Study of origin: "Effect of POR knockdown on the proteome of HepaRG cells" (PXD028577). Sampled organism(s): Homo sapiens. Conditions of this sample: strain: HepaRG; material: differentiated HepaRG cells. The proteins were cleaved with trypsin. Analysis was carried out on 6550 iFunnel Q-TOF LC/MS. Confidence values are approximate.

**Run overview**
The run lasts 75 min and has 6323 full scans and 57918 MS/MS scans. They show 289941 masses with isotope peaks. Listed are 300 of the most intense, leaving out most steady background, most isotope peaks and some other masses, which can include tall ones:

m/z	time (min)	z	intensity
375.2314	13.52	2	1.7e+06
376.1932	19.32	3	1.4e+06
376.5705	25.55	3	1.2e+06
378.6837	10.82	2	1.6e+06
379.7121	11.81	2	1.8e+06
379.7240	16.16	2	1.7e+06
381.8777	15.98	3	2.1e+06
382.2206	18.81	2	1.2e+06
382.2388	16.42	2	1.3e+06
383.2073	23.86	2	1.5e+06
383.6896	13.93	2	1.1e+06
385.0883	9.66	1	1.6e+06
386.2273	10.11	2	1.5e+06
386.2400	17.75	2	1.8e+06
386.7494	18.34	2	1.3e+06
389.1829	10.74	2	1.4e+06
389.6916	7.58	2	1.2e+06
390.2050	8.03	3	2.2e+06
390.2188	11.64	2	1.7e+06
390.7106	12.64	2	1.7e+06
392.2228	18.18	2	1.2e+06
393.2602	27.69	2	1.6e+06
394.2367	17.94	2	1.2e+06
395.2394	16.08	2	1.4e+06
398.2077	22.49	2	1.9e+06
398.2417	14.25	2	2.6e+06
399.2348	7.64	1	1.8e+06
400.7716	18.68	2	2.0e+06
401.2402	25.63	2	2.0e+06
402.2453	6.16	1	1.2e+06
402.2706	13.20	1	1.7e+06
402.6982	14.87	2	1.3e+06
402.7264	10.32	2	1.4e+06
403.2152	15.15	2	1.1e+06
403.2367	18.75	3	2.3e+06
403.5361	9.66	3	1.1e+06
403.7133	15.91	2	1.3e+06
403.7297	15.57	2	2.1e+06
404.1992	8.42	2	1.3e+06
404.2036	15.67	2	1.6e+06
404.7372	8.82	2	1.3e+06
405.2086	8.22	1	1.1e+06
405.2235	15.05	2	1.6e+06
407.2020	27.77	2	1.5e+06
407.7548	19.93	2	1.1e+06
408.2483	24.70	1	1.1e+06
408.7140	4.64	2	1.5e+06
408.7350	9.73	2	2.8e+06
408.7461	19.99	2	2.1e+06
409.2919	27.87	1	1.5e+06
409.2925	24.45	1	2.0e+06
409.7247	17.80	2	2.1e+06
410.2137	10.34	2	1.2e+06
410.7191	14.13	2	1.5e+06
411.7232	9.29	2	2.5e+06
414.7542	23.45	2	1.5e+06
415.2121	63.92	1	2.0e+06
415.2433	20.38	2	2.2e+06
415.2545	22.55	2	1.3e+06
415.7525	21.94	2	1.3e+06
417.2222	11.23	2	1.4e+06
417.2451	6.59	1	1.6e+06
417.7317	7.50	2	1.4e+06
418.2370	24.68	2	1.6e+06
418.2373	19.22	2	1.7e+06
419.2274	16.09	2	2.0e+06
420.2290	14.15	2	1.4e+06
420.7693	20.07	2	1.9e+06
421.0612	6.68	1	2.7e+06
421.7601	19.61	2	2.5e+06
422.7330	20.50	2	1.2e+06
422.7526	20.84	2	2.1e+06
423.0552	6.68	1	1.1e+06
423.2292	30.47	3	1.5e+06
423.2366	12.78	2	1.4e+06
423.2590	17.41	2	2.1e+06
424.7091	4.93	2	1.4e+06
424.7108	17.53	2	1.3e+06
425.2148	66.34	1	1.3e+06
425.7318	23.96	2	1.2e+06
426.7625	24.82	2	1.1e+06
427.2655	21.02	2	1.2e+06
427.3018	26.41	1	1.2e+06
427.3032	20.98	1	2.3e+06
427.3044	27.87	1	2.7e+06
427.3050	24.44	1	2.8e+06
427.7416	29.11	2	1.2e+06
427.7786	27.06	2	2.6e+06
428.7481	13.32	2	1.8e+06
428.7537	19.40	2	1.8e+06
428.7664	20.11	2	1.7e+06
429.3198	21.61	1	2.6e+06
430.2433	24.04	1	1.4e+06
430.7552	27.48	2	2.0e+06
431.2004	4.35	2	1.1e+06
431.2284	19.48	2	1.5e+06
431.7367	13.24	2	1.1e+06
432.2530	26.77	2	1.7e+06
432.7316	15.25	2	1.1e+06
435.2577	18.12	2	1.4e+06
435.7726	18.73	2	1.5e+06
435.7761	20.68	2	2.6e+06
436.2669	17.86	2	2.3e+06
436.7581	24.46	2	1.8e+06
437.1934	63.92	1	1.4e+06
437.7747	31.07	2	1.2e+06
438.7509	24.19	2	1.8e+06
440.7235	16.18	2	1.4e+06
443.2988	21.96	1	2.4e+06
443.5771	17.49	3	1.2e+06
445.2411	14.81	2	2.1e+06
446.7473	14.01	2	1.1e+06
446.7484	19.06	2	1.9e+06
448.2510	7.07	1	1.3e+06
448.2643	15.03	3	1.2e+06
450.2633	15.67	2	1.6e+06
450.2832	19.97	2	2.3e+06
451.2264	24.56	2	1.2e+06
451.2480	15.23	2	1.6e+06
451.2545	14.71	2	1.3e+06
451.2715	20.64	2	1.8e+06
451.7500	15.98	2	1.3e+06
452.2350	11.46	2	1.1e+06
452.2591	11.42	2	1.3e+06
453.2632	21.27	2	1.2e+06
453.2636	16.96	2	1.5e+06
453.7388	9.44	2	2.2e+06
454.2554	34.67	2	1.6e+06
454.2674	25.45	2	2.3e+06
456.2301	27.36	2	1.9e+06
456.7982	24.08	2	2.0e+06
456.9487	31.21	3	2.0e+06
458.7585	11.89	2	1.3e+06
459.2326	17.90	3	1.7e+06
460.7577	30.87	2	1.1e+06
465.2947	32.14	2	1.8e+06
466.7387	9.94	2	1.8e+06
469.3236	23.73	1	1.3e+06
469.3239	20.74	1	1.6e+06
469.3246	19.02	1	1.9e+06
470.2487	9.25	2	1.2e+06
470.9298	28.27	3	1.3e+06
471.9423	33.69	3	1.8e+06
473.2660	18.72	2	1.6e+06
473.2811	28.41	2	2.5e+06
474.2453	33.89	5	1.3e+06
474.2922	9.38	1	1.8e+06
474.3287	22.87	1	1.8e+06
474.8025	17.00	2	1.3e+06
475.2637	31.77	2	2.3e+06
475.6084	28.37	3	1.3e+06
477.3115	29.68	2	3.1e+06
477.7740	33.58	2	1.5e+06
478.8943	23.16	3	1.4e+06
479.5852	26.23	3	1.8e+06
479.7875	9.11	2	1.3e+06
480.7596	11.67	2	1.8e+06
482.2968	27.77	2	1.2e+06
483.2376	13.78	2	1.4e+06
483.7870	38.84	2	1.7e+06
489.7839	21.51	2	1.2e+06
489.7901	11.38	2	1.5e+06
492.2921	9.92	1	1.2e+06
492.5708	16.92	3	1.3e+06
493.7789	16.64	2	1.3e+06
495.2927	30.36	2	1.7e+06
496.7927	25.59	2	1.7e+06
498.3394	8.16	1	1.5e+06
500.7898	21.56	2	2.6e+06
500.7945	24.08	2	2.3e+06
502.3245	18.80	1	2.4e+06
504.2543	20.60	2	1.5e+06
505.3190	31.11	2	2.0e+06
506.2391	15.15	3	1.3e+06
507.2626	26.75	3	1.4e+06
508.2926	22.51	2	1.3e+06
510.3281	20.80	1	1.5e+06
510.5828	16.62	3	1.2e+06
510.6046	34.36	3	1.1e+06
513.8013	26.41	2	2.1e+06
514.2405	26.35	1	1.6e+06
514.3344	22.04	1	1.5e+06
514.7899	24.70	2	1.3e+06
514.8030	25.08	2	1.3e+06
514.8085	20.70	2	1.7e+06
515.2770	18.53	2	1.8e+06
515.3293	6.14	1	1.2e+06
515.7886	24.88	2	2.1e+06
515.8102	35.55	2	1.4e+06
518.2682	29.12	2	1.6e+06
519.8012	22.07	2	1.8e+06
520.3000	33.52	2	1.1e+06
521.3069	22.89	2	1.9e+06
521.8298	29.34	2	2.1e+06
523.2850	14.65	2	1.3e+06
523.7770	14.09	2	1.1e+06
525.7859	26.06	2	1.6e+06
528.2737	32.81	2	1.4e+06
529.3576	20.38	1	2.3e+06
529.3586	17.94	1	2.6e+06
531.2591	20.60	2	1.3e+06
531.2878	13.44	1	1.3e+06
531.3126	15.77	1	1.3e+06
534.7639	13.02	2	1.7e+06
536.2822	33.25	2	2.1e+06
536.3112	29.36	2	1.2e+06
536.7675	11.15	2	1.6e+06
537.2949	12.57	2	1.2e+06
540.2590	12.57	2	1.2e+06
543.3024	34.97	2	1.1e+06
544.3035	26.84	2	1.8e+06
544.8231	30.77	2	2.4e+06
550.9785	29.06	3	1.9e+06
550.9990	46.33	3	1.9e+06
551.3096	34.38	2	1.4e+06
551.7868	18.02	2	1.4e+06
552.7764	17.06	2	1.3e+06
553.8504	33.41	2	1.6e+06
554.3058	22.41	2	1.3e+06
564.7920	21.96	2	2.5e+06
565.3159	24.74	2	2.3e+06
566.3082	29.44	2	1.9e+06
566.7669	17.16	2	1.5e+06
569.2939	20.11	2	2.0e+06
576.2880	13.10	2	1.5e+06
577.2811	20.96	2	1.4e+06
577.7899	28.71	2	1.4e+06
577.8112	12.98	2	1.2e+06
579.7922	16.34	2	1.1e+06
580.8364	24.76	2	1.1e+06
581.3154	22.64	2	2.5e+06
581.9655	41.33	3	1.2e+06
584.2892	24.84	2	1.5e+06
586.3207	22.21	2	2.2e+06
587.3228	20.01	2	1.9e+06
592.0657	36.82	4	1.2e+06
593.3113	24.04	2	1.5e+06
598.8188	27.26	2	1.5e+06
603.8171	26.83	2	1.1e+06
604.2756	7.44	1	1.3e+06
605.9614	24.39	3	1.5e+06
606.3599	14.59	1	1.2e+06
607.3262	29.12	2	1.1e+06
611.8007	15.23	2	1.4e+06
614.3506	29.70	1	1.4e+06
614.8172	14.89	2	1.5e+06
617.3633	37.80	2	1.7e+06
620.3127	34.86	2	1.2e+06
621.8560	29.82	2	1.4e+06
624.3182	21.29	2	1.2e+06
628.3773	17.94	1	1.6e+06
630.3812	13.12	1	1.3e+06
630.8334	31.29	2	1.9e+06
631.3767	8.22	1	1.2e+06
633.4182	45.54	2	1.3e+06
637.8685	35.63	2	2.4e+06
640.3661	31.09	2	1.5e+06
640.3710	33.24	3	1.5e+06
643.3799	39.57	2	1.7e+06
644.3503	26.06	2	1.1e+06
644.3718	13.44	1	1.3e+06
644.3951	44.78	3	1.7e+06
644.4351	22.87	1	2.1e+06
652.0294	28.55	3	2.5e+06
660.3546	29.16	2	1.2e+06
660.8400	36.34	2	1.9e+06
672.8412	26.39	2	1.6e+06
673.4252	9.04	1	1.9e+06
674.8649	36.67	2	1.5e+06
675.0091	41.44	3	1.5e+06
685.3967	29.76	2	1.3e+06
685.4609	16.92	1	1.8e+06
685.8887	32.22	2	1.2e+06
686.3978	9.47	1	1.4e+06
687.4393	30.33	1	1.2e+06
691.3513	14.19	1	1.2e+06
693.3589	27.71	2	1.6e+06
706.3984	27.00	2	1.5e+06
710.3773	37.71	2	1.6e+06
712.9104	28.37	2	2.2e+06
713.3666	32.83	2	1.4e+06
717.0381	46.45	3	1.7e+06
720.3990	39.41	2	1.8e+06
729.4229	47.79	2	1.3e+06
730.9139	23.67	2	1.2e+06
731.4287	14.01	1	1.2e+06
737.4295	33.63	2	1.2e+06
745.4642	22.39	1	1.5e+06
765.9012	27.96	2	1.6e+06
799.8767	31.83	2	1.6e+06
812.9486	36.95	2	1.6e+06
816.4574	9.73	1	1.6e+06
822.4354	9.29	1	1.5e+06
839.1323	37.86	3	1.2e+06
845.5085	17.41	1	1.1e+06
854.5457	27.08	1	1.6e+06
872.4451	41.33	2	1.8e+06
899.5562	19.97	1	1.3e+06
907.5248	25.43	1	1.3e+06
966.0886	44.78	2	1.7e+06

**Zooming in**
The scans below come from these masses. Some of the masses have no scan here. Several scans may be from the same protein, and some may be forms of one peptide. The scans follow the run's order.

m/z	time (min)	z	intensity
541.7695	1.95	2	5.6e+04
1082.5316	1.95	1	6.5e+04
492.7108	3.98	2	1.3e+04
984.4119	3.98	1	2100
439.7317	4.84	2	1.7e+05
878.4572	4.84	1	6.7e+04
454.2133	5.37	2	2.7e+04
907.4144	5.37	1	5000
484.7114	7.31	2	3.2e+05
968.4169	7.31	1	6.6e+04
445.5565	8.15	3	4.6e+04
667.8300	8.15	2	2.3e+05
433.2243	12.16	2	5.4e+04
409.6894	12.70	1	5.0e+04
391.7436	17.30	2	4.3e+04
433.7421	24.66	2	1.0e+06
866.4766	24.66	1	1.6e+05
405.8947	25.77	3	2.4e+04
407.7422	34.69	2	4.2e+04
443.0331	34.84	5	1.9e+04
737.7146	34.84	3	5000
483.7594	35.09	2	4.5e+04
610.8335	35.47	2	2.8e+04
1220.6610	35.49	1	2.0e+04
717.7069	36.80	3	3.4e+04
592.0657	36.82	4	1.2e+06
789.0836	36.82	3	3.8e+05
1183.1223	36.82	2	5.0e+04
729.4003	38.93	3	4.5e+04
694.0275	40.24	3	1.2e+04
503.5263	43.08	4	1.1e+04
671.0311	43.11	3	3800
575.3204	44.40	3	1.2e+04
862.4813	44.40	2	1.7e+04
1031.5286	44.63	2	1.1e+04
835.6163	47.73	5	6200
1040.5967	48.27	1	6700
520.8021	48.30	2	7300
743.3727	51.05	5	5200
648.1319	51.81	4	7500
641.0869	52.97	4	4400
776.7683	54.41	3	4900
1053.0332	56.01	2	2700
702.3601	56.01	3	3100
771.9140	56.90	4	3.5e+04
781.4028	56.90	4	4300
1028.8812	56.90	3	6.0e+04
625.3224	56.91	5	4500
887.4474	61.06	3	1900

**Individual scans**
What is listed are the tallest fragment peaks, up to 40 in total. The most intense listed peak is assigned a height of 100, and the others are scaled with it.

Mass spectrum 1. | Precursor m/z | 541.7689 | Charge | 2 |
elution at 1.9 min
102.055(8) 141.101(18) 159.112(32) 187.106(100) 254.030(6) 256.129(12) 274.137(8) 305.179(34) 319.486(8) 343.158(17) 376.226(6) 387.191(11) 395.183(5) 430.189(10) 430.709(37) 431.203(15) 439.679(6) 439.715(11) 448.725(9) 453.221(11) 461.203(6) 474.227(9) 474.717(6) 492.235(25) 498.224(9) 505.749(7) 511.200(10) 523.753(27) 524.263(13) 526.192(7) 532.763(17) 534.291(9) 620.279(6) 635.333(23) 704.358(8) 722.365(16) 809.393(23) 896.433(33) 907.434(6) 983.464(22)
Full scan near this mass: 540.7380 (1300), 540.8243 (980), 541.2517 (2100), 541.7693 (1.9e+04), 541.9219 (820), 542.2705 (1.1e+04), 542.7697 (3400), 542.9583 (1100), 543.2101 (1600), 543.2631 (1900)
Possible peptides: {"VSSSSTASASAK": 0.99}
Fragment annotation: 159.11: a2, 187.11: b2, 256.13: b3-H2O, 274.14: b3, 305.18: y3, 343.16: b4-H2O, 376.23: y4, 430.19: b5-H2O, 439.72: y10-H2O^2, 448.73: y10^2, 492.24: y11^2, 532.76: precursor-H2O^2, 534.29: y6, 620.28: b7, 635.33: y7, 704.36: y8-H2O, 722.37: y8, 809.39: y9, 896.43: y10, 983.46: y11

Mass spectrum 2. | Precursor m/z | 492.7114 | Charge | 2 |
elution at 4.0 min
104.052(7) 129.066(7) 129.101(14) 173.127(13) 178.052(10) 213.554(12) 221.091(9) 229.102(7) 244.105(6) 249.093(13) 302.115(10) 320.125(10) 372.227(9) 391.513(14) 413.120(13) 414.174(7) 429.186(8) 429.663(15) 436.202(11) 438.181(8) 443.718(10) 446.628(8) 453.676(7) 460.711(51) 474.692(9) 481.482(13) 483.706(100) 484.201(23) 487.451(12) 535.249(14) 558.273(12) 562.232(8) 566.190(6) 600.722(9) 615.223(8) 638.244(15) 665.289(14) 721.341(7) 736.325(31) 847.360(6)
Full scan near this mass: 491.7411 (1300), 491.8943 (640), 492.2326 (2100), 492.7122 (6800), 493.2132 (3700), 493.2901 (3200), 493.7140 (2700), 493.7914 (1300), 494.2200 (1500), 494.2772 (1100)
Possible peptides: {"M[+15.9949]TAMDNASK": 0.90}
Fragment annotation: 104.05: M immonium, 129.10: y1-H2O, 221.09: a2, 249.09: b2, 302.12: b3-H2O, 320.13: b3, 460.71: precursor-CH4SO^2, 483.71: precursor-H2O^2, 484.20: precursor-NH3^2, 566.19: b5, 665.29: y6, 736.33: y7

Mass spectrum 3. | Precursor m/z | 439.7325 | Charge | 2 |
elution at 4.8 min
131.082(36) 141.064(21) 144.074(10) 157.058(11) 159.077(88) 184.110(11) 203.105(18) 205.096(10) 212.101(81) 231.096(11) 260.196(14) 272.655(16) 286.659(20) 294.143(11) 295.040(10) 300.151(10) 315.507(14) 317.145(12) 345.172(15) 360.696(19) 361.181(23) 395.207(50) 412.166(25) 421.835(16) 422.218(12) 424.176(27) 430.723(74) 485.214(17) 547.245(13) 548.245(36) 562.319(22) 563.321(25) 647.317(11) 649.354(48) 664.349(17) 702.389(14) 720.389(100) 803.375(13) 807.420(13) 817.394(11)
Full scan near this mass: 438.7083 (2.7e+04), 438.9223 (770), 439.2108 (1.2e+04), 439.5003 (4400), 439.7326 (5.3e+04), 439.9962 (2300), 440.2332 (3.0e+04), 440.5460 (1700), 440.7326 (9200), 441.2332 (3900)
Possible peptides: {"ASASSTNLK": 0.99}
Fragment annotation: 131.08: a2, 141.06: b2-H2O, 159.08: b2, 212.10: b3-H2O, 260.20: y2, 272.66: y5-H2O^2, 317.15: b4, 360.70: y7^2, 395.21: y8-H2O^2, 430.72: precursor-H2O^2, 562.32: y5, 649.35: y6, 720.39: y7, 807.42: y8

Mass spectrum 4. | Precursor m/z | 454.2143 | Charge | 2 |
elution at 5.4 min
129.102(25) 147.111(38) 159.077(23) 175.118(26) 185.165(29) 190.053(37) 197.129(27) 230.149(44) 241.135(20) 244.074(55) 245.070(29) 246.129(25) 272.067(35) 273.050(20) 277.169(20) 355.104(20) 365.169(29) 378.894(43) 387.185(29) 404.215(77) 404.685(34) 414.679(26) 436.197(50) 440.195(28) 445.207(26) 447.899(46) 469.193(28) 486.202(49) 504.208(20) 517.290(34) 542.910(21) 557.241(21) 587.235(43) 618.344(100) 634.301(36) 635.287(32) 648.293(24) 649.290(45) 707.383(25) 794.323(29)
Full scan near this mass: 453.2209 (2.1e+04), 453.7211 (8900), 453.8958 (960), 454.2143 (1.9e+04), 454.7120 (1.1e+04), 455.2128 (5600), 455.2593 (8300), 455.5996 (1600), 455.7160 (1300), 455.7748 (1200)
Possible peptides: {"EC[+57.0215]TIQEK": 0.98}
Fragment annotation: 129.10: y1-H2O, 147.11: y1, 272.07: b2-H2O, 387.19: y3-NH3, 404.22: y3, 445.21: precursor-H2O^2, 486.20: b4-H2O, 504.21: b4, 517.29: y4, 618.34: y5

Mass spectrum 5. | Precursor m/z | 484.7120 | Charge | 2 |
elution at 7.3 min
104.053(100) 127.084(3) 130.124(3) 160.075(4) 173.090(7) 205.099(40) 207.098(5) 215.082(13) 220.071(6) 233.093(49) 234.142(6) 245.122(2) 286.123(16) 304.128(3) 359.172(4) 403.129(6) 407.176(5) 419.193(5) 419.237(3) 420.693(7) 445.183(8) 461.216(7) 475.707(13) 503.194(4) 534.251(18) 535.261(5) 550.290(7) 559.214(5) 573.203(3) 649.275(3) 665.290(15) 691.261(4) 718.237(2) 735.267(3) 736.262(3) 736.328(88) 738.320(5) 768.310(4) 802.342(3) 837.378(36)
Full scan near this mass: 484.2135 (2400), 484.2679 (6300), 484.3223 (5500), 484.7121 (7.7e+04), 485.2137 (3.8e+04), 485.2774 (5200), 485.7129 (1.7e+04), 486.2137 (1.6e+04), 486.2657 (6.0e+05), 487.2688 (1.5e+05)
Relative to scan 2, the neutral mass is about 16.00 Da lighter. Shared peaks include that scan's y6 and y7. Shifted by that mass: that scan's b2 to 233.09, b3 to 304.13.
Possible peptides: {"MTAMDNASK": 0.99}
Fragment annotation: 104.05: M immonium, 173.09: internal-TA, 205.10: a2, 215.08: b2-H2O, 233.09: b2, 234.14: y2, 286.12: b3-H2O, 304.13: b3, 419.19: y8^2, 475.71: precursor-H2O^2, 534.25: y5, 665.29: y6, 735.27: b7, 736.33: y7, 837.38: y8

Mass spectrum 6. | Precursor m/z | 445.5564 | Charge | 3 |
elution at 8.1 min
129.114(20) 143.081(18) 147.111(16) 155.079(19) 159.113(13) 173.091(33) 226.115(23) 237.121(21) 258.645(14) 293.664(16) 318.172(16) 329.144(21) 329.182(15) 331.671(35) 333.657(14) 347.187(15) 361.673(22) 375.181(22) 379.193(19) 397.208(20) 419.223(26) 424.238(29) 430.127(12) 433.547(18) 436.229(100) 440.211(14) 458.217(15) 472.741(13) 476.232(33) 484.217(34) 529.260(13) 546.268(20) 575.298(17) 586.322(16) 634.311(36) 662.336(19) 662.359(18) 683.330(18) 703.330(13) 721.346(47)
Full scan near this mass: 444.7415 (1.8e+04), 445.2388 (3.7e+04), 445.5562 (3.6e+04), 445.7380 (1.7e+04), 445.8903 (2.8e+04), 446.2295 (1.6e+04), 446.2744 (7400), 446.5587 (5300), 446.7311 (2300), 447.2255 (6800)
Possible peptides: {"ATAEQISSQTGNK": 0.99}
Fragment annotation: 147.11: y1, 155.08: b2-H2O, 173.09: b2, 226.12: b3-H2O, 318.17: y3, 329.14: internal-AEQ, 329.18: internal-QIS, 419.22: y4, 472.74: y9-H2O^2, 546.27: y10^2, 634.31: y6, 683.33: b7-H2O, 703.33: y7-H2O, 721.35: y7

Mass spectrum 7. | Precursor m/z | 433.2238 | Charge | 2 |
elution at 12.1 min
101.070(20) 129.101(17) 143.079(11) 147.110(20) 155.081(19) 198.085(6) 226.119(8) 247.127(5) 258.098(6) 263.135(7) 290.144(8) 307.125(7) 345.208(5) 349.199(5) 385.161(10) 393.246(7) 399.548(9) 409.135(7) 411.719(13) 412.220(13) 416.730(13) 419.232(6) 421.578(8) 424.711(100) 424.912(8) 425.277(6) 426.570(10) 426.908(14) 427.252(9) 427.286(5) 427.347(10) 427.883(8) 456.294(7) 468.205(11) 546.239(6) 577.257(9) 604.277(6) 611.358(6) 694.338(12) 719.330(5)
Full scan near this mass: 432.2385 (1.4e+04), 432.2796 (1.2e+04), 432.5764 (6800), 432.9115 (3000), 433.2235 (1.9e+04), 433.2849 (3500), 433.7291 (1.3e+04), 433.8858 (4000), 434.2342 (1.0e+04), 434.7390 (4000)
Possible peptides: unassigned

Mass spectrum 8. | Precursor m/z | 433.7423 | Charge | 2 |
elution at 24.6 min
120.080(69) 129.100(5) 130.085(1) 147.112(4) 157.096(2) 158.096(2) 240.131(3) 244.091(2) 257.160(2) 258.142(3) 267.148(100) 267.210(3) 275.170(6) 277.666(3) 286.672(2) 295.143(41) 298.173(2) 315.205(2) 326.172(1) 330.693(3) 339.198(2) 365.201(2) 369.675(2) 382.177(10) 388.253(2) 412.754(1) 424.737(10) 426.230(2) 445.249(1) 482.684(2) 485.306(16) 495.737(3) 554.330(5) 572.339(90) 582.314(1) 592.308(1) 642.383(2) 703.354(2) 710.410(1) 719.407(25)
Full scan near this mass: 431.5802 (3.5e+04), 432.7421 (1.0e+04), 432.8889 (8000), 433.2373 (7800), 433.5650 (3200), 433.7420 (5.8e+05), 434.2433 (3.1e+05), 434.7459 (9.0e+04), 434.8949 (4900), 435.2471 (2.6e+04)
Possible peptides: {"FFSPLQK": 0.99}
Fragment annotation: 120.08: F immonium, 129.10: y1-H2O, 130.09: y1-NH3, 147.11: y1, 257.16: y2-H2O, 258.14: y2-NH3, 267.15: a2, 275.17: y2, 277.67: y5-H2O^2, 286.67: y5^2, 295.14: b2, 298.17: internal-SPL, 339.20: internal-PLQ, 382.18: b3, 388.25: y3, 424.74: precursor-H2O^2, 426.23: internal-SPLQ, 485.31: y4, 554.33: y5-H2O, 572.34: y5, 592.31: b5, 719.41: y6

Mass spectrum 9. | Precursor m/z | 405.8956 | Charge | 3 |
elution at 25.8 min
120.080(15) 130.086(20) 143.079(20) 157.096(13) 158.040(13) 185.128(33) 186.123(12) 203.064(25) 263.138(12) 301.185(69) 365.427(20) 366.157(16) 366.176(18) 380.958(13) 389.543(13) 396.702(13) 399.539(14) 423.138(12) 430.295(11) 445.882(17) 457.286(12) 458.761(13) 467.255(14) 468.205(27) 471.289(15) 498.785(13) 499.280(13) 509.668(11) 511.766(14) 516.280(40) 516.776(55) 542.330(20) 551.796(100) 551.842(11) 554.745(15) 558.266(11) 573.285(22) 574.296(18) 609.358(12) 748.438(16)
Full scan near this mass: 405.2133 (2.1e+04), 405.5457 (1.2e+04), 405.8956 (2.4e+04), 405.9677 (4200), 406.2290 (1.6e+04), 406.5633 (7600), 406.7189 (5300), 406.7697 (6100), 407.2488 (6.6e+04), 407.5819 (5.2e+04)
Possible peptides: {"LADYVHSLGLK": 0.70, "another sequence or form": 0.30}
Fragment annotation: 130.09: y1-NH3, 185.13: b2, 430.30: y4, 458.76: y8^2, 516.28: y9^2, 551.80: y10^2

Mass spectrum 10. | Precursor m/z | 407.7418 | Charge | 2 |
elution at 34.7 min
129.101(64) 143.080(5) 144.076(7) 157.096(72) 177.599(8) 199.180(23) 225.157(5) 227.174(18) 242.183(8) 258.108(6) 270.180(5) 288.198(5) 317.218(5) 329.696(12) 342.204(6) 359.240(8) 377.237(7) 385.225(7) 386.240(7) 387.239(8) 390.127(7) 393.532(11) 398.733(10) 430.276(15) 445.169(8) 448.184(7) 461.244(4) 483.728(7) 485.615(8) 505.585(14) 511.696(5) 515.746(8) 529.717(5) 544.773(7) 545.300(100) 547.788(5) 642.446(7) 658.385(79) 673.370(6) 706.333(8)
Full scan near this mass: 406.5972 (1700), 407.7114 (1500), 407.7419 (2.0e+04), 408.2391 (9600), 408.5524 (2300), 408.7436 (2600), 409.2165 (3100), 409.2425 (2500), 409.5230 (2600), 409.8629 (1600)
Possible peptides: {"GVLEQLR": 0.70, "another sequence or form": 0.30}
Fragment annotation: 129.10: a2, 157.10: b2, 242.18: a3, 258.11: internal-EQ, 270.18: b3, 288.20: y2, 329.70: y5^2, 398.73: precursor-H2O^2, 545.30: y4, 658.39: y5

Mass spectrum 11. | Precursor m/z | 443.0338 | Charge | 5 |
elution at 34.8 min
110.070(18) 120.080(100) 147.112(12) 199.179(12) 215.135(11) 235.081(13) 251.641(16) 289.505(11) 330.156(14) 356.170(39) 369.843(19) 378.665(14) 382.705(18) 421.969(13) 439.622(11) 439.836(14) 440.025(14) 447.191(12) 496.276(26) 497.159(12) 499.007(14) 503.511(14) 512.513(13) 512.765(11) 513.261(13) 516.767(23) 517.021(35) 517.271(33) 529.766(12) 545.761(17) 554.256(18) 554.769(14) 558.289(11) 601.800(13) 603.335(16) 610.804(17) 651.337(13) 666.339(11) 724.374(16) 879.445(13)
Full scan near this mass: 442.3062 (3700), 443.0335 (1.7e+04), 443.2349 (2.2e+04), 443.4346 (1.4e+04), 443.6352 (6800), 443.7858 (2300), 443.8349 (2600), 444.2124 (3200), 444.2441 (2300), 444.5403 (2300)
Possible peptides: {"FAHIDGDHLTLLNVYHAFK": 0.99}
Fragment annotation: 110.07: H immonium, 120.08: F immonium, 147.11: y1, 215.14: internal-LT, 251.64: y4^2, 356.17: b3, 369.84: b10^3, 378.67: b7^2, 382.71: y6^2, 439.62: precursor-NH3^5, 447.19: b8^2, 496.28: y8^2, 554.26: b10^2, 601.80: b11-H2O^2, 603.34: y10^2, 610.80: b11^2, 724.37: b13^2

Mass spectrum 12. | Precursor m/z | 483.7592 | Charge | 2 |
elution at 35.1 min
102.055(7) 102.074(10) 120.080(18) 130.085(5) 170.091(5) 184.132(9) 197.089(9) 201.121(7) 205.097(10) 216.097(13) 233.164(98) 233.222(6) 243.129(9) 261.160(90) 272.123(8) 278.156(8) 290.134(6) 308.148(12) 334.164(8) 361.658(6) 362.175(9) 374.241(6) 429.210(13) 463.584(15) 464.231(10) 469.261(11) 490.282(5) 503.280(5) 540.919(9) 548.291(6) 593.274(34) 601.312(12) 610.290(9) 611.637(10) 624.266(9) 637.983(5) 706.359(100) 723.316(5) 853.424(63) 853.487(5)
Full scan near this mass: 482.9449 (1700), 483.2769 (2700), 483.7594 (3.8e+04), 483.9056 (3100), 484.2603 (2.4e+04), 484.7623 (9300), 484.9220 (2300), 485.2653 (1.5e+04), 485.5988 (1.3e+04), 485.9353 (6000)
Possible peptides: {"IFIEWMK": 0.99}
Fragment annotation: 102.06: E immonium, 120.08: F immonium, 130.09: y1-NH3, 233.16: a2, 261.16: b2, 278.16: y2, 374.24: b3, 429.21: internal-IEW, 464.23: y3, 503.28: b4, 593.27: y4, 706.36: y5, 853.42: y6

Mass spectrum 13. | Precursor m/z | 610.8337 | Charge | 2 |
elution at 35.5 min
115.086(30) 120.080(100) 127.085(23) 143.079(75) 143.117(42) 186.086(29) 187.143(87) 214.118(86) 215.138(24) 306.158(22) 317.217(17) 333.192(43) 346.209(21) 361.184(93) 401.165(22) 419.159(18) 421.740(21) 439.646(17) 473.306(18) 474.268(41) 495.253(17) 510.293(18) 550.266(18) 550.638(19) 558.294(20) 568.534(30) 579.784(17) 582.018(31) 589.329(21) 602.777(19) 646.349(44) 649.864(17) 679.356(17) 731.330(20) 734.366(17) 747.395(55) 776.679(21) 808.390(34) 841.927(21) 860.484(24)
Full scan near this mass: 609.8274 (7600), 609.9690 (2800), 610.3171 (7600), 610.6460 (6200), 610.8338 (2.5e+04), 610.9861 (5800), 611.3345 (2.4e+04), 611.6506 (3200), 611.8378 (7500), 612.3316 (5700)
Possible peptides: {"[+43.0058]-VAFITGGGTGLGK": 0.90}
Fragment annotation: 115.09: a1, 120.08: F immonium, 143.08: b1, 187.14: internal-IT-CO, 214.12: b2, 215.14: internal-IT, 317.22: y3, 333.19: a3, 361.18: b3, 421.74: y10-H2O^2, 474.27: b4, 589.33: y7, 646.35: y8, 747.40: y9, 860.48: y10

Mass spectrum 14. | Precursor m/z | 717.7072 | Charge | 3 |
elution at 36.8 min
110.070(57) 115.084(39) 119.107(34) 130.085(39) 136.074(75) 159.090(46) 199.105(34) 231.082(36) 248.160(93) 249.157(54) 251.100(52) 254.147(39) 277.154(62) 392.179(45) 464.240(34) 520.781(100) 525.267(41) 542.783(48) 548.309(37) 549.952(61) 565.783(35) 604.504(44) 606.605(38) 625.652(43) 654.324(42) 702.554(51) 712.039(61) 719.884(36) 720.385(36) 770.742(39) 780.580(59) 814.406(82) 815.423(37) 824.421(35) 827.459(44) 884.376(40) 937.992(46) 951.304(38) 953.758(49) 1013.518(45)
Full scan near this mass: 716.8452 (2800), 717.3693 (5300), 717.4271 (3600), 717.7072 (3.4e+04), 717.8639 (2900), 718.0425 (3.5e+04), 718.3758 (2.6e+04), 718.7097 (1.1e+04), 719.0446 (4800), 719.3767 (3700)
Possible peptides: {"LYDIAHTPGVAADLSHIETK": 0.90}
Fragment annotation: 110.07: H immonium, 130.09: y1-NH3, 136.07: Y immonium, 199.11: internal-TP, 248.16: y2, 249.16: a2, 254.15: internal-PGV, 277.15: b2, 392.18: b3, 525.27: b10-H2O^2, 542.78: y10^2, 625.65: y18^3, 719.88: y14^2, 720.39: y14^2+i, 814.41: b7, 827.46: y7, 1013.52: y9

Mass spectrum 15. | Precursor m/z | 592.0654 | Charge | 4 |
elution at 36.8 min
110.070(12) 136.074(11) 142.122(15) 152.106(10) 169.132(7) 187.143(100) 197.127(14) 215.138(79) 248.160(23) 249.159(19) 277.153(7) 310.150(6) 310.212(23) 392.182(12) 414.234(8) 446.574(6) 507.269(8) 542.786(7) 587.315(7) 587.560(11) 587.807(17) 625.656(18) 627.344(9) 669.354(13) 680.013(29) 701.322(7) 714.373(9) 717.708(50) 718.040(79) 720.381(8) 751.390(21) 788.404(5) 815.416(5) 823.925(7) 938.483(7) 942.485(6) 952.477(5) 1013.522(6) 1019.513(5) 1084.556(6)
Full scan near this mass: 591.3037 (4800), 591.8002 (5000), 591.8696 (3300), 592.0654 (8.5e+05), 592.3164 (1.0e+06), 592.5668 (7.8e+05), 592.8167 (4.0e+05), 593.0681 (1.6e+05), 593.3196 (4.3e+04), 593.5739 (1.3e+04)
Compared with scan 14, this peptide measures about 214.13 Da heavier. The two peak together, so the shorter may have broken off the longer in the ion source. Recurring here: scan 14's y2, y9, y10^2 and y18^3.
Possible peptides: {"LTLYDIAHTPGVAADLSHIETK": 0.99}
Fragment annotation: 110.07: H immonium, 136.07: Y immonium, 187.14: a2, 197.13: b2-H2O, 215.14: b2, 248.16: y2, 249.16: internal-LY-CO, 277.15: internal-LY, 310.15: internal-AHT, 310.21: b3-H2O, 392.18: internal-LYD, 414.23: y7^2, 446.57: y13^3, 507.27: y9^2, 542.79: y10^2, 587.32: y17^3, 587.56: precursor-H2O^4, 587.81: precursor-NH3^4, 625.66: y18^3, 627.34: y5, 669.35: y13^2, 680.01: y19^3, 714.37: y6, 717.71: y20^3, 718.04: y20^3+i, 751.39: y21^3, 788.40: y15^2, 815.42: y16-NH3^2, 823.93: y16^2, 938.48: b18^2, 942.49: y8, 1013.52: y9, 1019.51: y19^2, 1084.56: y10

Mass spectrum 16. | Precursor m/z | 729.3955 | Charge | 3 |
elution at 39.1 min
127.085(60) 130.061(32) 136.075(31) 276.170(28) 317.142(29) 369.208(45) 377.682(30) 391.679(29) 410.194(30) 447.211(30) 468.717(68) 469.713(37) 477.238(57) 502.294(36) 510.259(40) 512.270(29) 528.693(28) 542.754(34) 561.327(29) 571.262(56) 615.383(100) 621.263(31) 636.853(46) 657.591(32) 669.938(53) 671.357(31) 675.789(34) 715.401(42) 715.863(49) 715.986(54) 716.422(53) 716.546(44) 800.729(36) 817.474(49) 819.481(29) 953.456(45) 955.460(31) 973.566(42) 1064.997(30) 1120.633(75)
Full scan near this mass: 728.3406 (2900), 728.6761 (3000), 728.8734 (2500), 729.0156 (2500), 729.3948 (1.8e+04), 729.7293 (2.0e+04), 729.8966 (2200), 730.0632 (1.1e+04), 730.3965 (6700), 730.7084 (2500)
Possible peptides: no reliable match

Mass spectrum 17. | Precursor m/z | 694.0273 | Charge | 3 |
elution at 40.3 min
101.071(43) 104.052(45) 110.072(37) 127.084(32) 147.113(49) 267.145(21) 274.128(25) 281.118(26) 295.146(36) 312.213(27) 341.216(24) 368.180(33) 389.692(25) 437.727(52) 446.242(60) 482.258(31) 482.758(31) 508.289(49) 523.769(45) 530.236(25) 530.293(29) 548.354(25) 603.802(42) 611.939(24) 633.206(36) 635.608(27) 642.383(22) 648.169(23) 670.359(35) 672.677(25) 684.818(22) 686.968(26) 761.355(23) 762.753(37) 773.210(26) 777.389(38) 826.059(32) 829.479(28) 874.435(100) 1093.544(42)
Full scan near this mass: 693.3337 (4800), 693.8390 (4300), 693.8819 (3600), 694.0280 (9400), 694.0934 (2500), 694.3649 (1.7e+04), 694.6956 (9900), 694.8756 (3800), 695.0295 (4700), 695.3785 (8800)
Possible peptides: none found

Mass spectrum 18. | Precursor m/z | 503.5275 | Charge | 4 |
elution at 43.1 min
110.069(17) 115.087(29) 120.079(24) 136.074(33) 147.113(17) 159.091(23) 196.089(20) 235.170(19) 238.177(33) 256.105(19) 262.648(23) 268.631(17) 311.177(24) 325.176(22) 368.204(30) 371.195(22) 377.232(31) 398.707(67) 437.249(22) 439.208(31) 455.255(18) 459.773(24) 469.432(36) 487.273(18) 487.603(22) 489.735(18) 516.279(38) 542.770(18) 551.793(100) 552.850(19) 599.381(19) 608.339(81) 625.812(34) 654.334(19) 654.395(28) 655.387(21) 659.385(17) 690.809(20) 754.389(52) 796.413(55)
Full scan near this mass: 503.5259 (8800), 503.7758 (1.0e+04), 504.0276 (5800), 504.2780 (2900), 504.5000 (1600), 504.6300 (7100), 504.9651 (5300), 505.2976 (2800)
Possible peptides: {"FPHGIPFLADYVHSLGLK": 0.99}
Fragment annotation: 110.07: H immonium, 120.08: F immonium, 136.07: Y immonium, 147.11: y1, 325.18: b6^2, 368.20: y10^3, 377.23: y7^2, 398.71: b7^2, 437.25: internal-VHSL, 439.21: b4, 455.26: b8^2, 487.27: y13^3, 516.28: y9^2, 551.79: y10^2, 608.34: y11^2, 654.40: y6, 796.41: b7

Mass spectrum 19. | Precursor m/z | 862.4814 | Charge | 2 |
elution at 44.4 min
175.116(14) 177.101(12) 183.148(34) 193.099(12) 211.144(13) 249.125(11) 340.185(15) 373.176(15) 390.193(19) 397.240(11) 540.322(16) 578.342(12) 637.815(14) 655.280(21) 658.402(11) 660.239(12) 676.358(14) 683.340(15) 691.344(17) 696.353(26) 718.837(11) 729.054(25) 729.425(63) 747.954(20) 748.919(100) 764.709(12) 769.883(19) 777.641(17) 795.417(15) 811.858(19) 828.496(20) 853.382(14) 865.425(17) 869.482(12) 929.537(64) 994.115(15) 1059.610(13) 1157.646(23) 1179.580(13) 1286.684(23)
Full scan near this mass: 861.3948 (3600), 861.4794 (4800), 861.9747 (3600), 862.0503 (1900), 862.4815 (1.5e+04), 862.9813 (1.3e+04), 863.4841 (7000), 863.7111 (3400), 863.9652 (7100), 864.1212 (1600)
Possible peptides: {"GGLPLEEVTVAEVLAAR": 0.99}
Fragment annotation: 175.12: y1, 183.15: internal-LP-CO, 211.14: internal-LP, 340.19: internal-PLE, 696.35: b7, 729.43: y7, 748.92: y14^2, 795.42: b8, 828.50: y8, 929.54: y9, 1157.65: y11, 1286.68: y12

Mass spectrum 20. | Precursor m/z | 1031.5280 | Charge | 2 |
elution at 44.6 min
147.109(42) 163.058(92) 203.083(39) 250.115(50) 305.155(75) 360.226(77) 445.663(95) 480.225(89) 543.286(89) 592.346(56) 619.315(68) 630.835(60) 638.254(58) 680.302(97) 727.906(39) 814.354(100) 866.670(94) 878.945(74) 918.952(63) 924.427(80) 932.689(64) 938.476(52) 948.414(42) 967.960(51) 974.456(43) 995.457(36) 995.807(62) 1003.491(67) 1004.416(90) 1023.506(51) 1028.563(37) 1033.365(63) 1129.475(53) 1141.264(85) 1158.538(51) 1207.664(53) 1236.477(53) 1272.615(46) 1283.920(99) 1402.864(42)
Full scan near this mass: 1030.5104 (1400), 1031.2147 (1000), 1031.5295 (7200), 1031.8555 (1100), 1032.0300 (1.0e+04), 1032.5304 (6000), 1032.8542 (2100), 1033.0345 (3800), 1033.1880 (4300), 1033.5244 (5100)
Possible peptides: {"LLVEHQAISFMLAEMAMK": 0.90}
Fragment annotation: 147.11: y1, 480.23: y4, 592.35: b5, 680.30: y6, 924.43: y8, 1158.54: y10

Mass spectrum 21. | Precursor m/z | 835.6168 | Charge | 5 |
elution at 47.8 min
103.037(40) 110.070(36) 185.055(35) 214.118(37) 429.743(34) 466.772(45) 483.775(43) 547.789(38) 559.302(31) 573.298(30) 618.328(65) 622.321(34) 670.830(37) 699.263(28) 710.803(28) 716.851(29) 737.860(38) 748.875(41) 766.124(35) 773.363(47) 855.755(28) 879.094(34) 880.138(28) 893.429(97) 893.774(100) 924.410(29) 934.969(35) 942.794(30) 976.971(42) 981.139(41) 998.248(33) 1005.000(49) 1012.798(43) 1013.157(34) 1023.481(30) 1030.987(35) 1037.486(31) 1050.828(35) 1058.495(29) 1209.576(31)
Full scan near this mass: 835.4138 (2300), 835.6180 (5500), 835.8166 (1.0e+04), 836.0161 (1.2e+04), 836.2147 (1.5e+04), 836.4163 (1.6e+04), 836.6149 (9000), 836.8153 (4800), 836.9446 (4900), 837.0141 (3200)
Possible peptides: unknown

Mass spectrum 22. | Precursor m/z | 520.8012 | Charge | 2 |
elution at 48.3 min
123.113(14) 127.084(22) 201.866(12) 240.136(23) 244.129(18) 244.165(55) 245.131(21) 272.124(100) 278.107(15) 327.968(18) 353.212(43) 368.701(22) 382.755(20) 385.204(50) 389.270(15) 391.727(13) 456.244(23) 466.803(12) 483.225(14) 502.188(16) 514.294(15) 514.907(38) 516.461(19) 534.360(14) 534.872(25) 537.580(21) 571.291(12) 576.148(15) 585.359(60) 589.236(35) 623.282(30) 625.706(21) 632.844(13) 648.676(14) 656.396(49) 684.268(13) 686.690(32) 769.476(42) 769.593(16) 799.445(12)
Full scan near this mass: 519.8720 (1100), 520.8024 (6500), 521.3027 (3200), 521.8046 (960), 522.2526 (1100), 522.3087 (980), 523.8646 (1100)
Possible peptides: {"[+43.0058]-DILADLIPK": 0.85, "another sequence or form": 0.15}
Fragment annotation: 244.13: a2, 244.17: y2, 272.12: b2, 385.20: b3, 456.24: b4, 585.36: y5, 656.40: y6, 769.48: y7

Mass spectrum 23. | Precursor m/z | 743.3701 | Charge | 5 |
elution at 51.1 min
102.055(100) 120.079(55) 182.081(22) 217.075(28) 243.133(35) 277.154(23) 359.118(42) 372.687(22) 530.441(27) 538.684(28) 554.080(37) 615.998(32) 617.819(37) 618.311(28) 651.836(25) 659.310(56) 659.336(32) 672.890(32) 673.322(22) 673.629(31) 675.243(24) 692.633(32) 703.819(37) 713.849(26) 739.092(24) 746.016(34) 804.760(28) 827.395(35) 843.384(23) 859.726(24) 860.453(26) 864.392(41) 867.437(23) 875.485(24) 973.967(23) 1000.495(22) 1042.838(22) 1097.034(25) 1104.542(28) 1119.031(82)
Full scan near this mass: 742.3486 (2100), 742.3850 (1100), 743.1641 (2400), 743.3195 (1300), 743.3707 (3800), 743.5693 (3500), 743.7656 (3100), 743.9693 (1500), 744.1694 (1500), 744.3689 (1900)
Possible peptides: no reliable match

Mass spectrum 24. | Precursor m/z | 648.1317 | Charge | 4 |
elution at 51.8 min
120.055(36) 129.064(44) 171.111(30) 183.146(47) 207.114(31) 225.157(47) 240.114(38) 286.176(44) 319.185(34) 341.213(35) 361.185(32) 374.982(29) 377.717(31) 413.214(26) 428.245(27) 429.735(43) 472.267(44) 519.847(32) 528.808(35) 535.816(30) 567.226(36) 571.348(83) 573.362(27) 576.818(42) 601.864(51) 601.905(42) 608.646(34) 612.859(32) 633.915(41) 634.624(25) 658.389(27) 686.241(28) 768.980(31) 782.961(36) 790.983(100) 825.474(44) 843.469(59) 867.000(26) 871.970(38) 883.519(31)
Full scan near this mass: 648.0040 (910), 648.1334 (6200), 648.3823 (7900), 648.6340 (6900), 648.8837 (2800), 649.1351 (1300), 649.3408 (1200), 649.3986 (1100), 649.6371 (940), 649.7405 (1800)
Possible peptides: {"VAVLGASGGIGQPLSLLLK[+43.0058]NSPLVSR": 0.40, "another sequence or form": 0.60}
Fragment annotation: 171.11: b2, 286.18: y5^2, 341.21: internal-AVLG, 377.72: y7-H2O^2, 472.27: y8^2, 528.81: y9^2, 571.35: y5, 658.39: y6, 825.47: b10

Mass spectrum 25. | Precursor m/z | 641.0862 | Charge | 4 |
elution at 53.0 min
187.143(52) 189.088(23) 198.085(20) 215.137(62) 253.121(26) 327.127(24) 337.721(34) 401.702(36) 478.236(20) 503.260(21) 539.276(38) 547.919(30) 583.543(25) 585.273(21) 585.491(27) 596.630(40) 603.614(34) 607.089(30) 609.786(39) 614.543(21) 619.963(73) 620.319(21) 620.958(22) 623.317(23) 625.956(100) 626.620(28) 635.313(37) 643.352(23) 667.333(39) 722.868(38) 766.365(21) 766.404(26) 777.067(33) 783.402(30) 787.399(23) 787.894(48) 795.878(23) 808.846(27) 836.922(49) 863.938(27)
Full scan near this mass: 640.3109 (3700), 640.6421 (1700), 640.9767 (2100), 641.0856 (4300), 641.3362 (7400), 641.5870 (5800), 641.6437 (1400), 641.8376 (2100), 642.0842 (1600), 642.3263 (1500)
Possible peptides: {"TIQNLATFVELLGLHHFMDSFK": 0.60, "another sequence or form": 0.40}
Fragment annotation: 187.14: a2, 215.14: b2, 609.79: y10^2, 722.87: y12^2, 836.92: y14^2

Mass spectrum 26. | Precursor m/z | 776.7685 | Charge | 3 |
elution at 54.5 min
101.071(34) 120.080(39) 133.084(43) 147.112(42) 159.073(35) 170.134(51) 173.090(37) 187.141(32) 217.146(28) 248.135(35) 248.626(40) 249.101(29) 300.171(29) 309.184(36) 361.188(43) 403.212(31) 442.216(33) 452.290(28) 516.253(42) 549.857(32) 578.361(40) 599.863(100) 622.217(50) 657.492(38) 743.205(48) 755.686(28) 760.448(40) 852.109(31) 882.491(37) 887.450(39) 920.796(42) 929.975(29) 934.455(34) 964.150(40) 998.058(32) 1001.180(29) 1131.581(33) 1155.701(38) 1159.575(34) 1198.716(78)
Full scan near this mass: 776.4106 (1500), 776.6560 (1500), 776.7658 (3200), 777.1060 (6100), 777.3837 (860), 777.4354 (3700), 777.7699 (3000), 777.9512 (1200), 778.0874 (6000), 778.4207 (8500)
Possible peptides: {"FAGLHFFNPVPVMKLVEVIK[+43.0058]": 0.30, "another sequence or form": 0.70}
Fragment annotation: 120.08: F immonium, 173.09: y1-NH3, 248.14: a3, 516.25: b9^2, 599.86: y10^2, 934.46: b8, 1198.72: y10

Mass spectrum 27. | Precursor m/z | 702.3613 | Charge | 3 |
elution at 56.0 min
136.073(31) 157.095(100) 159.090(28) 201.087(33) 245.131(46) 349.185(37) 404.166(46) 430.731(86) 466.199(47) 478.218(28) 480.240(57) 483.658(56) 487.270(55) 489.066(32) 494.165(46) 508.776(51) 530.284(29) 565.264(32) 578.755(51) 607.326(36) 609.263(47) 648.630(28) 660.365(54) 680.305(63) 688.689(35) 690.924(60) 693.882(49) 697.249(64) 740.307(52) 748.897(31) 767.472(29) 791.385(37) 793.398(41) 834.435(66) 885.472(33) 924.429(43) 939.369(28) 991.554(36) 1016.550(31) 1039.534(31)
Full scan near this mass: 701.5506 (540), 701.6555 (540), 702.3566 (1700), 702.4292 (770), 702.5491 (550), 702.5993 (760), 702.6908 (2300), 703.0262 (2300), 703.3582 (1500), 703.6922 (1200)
Possible peptides: {"[+43.0058]-LLVEHQAISFMLAEMAMK": 0.35, "another sequence or form": 0.65}
Fragment annotation: 157.10: b1, 349.19: y3, 466.20: internal-EHQA, 480.24: y4, 508.78: b9-H2O^2, 609.26: y5, 680.31: y6, 748.90: b13^2, 793.40: y7, 834.44: b7, 924.43: y8, 1016.55: b9-H2O

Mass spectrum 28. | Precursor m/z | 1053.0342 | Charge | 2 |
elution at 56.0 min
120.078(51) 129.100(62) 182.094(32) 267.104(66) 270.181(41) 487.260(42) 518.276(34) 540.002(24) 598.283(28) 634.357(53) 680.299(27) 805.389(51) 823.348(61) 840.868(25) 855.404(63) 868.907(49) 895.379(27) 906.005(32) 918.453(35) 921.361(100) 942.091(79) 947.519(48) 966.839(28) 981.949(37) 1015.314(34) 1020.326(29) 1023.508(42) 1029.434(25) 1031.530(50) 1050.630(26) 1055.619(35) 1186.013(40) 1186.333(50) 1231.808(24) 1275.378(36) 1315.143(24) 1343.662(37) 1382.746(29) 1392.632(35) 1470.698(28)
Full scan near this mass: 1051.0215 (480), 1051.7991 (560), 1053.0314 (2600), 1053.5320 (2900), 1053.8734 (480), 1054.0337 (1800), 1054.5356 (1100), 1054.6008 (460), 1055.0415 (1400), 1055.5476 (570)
Possible peptides: unidentified

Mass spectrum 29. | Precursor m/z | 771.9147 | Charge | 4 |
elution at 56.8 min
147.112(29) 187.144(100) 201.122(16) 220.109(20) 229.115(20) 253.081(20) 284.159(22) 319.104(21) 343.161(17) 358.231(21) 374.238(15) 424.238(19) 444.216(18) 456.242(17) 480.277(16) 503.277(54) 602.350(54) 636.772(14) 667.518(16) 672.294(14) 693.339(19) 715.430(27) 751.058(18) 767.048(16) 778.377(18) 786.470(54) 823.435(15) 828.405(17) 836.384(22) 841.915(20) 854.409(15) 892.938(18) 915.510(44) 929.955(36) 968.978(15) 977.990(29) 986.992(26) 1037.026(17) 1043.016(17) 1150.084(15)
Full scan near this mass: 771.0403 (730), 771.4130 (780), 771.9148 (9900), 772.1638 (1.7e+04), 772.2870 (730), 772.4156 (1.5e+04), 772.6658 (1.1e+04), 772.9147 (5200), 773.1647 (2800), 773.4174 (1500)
Possible peptides: {"TLSTIATSTDAASVVHSTDLVVEAIVENLK": 0.90}
Fragment annotation: 147.11: y1, 187.14: a2, 201.12: internal-LS, 284.16: b3-H2O, 343.16: internal-VEN, 374.24: y3, 456.24: internal-IVEN, 503.28: y4, 602.35: y5, 715.43: y6, 786.47: y7, 915.51: y8, 929.96: b19^2, 1150.08: b23^2

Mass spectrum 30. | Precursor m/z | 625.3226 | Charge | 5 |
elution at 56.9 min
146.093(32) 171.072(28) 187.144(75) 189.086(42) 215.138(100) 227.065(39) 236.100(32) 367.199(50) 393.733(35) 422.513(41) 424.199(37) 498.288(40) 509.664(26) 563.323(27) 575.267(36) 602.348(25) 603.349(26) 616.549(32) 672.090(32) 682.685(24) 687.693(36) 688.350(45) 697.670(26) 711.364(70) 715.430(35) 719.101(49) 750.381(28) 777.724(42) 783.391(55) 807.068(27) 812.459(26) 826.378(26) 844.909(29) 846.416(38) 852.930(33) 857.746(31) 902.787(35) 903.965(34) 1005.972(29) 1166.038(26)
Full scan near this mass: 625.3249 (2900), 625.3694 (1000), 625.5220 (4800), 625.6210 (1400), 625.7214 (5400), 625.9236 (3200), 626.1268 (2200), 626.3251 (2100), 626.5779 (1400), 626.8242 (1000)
Possible peptides: {"TLSTIATSTDAASVVHSTDLVVEAIVENLK + a potassium ion in place of a proton (+37.956 Da) (site open)": 0.40, "another sequence or form": 0.60}
Fragment annotation: 187.14: a2, 215.14: b2, 393.73: y7^2, 498.29: b5-H2O, 602.35: y5, 687.69: y19^3, 711.36: y20^3, 715.43: y6, 783.39: y22^3, 852.93: y15^2

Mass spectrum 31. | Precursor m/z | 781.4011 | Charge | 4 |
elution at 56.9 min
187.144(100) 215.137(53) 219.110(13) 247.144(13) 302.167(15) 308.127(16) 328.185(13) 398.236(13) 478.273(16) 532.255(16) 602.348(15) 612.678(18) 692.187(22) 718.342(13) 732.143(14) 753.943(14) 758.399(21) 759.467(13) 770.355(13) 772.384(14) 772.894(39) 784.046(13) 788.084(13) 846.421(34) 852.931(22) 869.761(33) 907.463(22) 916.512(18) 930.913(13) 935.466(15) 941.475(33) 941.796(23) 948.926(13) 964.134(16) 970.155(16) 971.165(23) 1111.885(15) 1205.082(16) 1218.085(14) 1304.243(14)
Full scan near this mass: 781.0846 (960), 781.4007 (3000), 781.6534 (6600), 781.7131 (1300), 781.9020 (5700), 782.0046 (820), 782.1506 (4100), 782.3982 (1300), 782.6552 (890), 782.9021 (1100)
Possible peptides: {"TLSTIATSTDAASVVHSTDLVVEAIVENLK, carrying a potassium ion in place of a proton (+37.956 Da) at an undetermined site": 0.40, "another sequence or form": 0.60}
Fragment annotation: 187.14: a2, 215.14: b2, 302.17: b3, 328.19: internal-VVE, 602.35: y5, 852.93: y15^2, 869.76: y25^3, 907.46: y26^3, 948.93: b19^2, 970.16: y28^3, 1218.09: y23^2

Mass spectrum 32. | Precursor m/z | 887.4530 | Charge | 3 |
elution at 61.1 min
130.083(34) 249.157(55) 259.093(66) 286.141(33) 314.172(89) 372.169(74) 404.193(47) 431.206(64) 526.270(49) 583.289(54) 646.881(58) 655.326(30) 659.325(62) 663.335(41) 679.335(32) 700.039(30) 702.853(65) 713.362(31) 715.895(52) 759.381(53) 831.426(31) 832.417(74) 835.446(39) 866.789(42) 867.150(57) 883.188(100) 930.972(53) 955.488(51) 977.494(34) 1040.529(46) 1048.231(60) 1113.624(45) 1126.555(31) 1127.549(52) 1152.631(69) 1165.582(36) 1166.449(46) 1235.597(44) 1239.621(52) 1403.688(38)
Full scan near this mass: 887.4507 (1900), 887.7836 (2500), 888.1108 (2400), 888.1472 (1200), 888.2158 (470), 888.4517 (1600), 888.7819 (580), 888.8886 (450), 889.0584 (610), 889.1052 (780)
Possible peptides: {"ELAFFANALEEVSIETIEAGFMTK": 0.90}
Fragment annotation: 314.17: b3, 404.19: internal-FANA, 526.27: y4, 583.29: y5, 655.33: y12-NH3^2, 679.34: b6, 713.36: y13^2, 977.49: b9, 1126.56: y10, 1165.58: y21-NH3^2, 1235.60: b11, 1239.62: y11, 1403.69: b13-H2O

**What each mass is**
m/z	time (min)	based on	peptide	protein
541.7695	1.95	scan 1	VSSSSTASASAK	HADH
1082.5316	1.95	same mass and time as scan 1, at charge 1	VSSSSTASASAK	HADH
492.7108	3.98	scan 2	M[+15.9949]TAMDNASK	ATP5F1C
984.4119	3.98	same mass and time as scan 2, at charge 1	M[+15.9949]TAMDNASK	ATP5F1C
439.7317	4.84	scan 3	ASASSTNLK	CS
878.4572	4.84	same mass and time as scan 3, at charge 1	ASASSTNLK	CS
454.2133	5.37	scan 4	EC[+57.0215]TIQEK	PHF5A
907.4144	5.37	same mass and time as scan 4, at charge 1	EC[+57.0215]TIQEK	PHF5A
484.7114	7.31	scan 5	MTAMDNASK	ATP5F1C
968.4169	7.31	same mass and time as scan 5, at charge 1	MTAMDNASK	ATP5F1C
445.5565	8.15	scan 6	ATAEQISSQTGNK	DECR1
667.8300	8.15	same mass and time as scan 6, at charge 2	ATAEQISSQTGNK	DECR1
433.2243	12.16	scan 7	unassigned	-
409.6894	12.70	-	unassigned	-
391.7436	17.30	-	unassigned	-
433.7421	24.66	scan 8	FFSPLQK	DECR1
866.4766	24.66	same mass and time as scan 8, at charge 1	FFSPLQK	DECR1
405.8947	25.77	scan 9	LADYVHSLGLK (uncertain)	NAGA, if the peptide is right
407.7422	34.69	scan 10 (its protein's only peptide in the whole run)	GVLEQLR (uncertain)	XDH, if the peptide is right (rests on one peptide)
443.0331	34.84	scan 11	FAHIDGDHLTLLNVYHAFK	DHX15
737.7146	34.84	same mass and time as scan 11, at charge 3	FAHIDGDHLTLLNVYHAFK	DHX15
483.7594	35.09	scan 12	IFIEWMK	ACSS2
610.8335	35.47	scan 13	[+43.0058]-VAFITGGGTGLGK	DECR1
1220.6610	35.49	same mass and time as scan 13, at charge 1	[+43.0058]-VAFITGGGTGLGK	DECR1
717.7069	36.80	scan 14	LYDIAHTPGVAADLSHIETK	MDH2
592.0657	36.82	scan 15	LTLYDIAHTPGVAADLSHIETK	MDH2
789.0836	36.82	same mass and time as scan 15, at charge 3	LTLYDIAHTPGVAADLSHIETK	MDH2
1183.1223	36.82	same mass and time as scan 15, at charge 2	LTLYDIAHTPGVAADLSHIETK	MDH2
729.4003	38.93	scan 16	unassigned	-
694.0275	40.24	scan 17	unassigned	-
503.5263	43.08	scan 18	FPHGIPFLADYVHSLGLK	NAGA
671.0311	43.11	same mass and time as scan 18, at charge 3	FPHGIPFLADYVHSLGLK	NAGA
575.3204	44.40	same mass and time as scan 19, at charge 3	GGLPLEEVTVAEVLAAR	ARSA
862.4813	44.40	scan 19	GGLPLEEVTVAEVLAAR	ARSA
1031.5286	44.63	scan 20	LLVEHQAISFMLAEMAMK	ACADM
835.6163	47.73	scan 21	unassigned	-
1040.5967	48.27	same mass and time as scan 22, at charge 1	[+43.0058]-DILADLIPK	CS
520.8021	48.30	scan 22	[+43.0058]-DILADLIPK	CS
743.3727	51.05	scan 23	unassigned	-
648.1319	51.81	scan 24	VAVLGASGGIGQPLSLLLK[+43.0058]NSPLVSR (only a guess)	MDH2, if the peptide is right
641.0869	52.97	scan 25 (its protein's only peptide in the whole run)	TIQNLATFVELLGLHHFMDSFK (uncertain)	AADAC, if the peptide is right (rests on one peptide)
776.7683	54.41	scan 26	FAGLHFFNPVPVMKLVEVIK[+43.0058] (only a guess)	HADH, if the peptide is right
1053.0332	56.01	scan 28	unassigned	-
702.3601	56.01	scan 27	[+43.0058]-LLVEHQAISFMLAEMAMK (only a guess)	ACADM, if the peptide is right
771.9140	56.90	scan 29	TLSTIATSTDAASVVHSTDLVVEAIVENLK	HADH
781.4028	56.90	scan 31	TLSTIATSTDAASVVHSTDLVVEAIVENLK with a potassium ion in place of a proton (+37.956 Da); the site is not settled (only a guess)	HADH, if the peptide is right
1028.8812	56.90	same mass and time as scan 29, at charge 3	TLSTIATSTDAASVVHSTDLVVEAIVENLK	HADH
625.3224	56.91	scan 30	TLSTIATSTDAASVVHSTDLVVEAIVENLK with a potassium ion in place of a proton (+37.956 Da); the site is not settled (only a guess)	HADH, if the peptide is right
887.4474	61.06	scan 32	ELAFFANALEEVSIETIEAGFMTK	IDH1

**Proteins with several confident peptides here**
- Scans 1 and 29: 2 peptides of Hydroxyacyl-coenzyme A dehydrogenase, mitochondrial (HADH, Q16836). These scans cover residues 12-23 and 96-125 of its 314 residues. Scans 26, 30 and 31 may belong here too.
- Scans 3 and 22: 2 peptides of Citrate synthase, mitochondrial (CS, O75390). These scans cover residues 26-43 of its 466 residues.
- Scans 6, 8 and 13: 3 peptides of 2,4-dienoyl-CoA reductase [(3E)-enoyl-CoA-producing], mitochondrial (DECR1, Q16698). These scans cover residues 43-49, 61-73 and 98-110 of its 335 residues.
- Scans 14 and 15: 2 peptides of Malate dehydrogenase, mitochondrial (MDH2, P40926). These scans cover residues 53-74 of its 338 residues. Scan 24 may belong here too.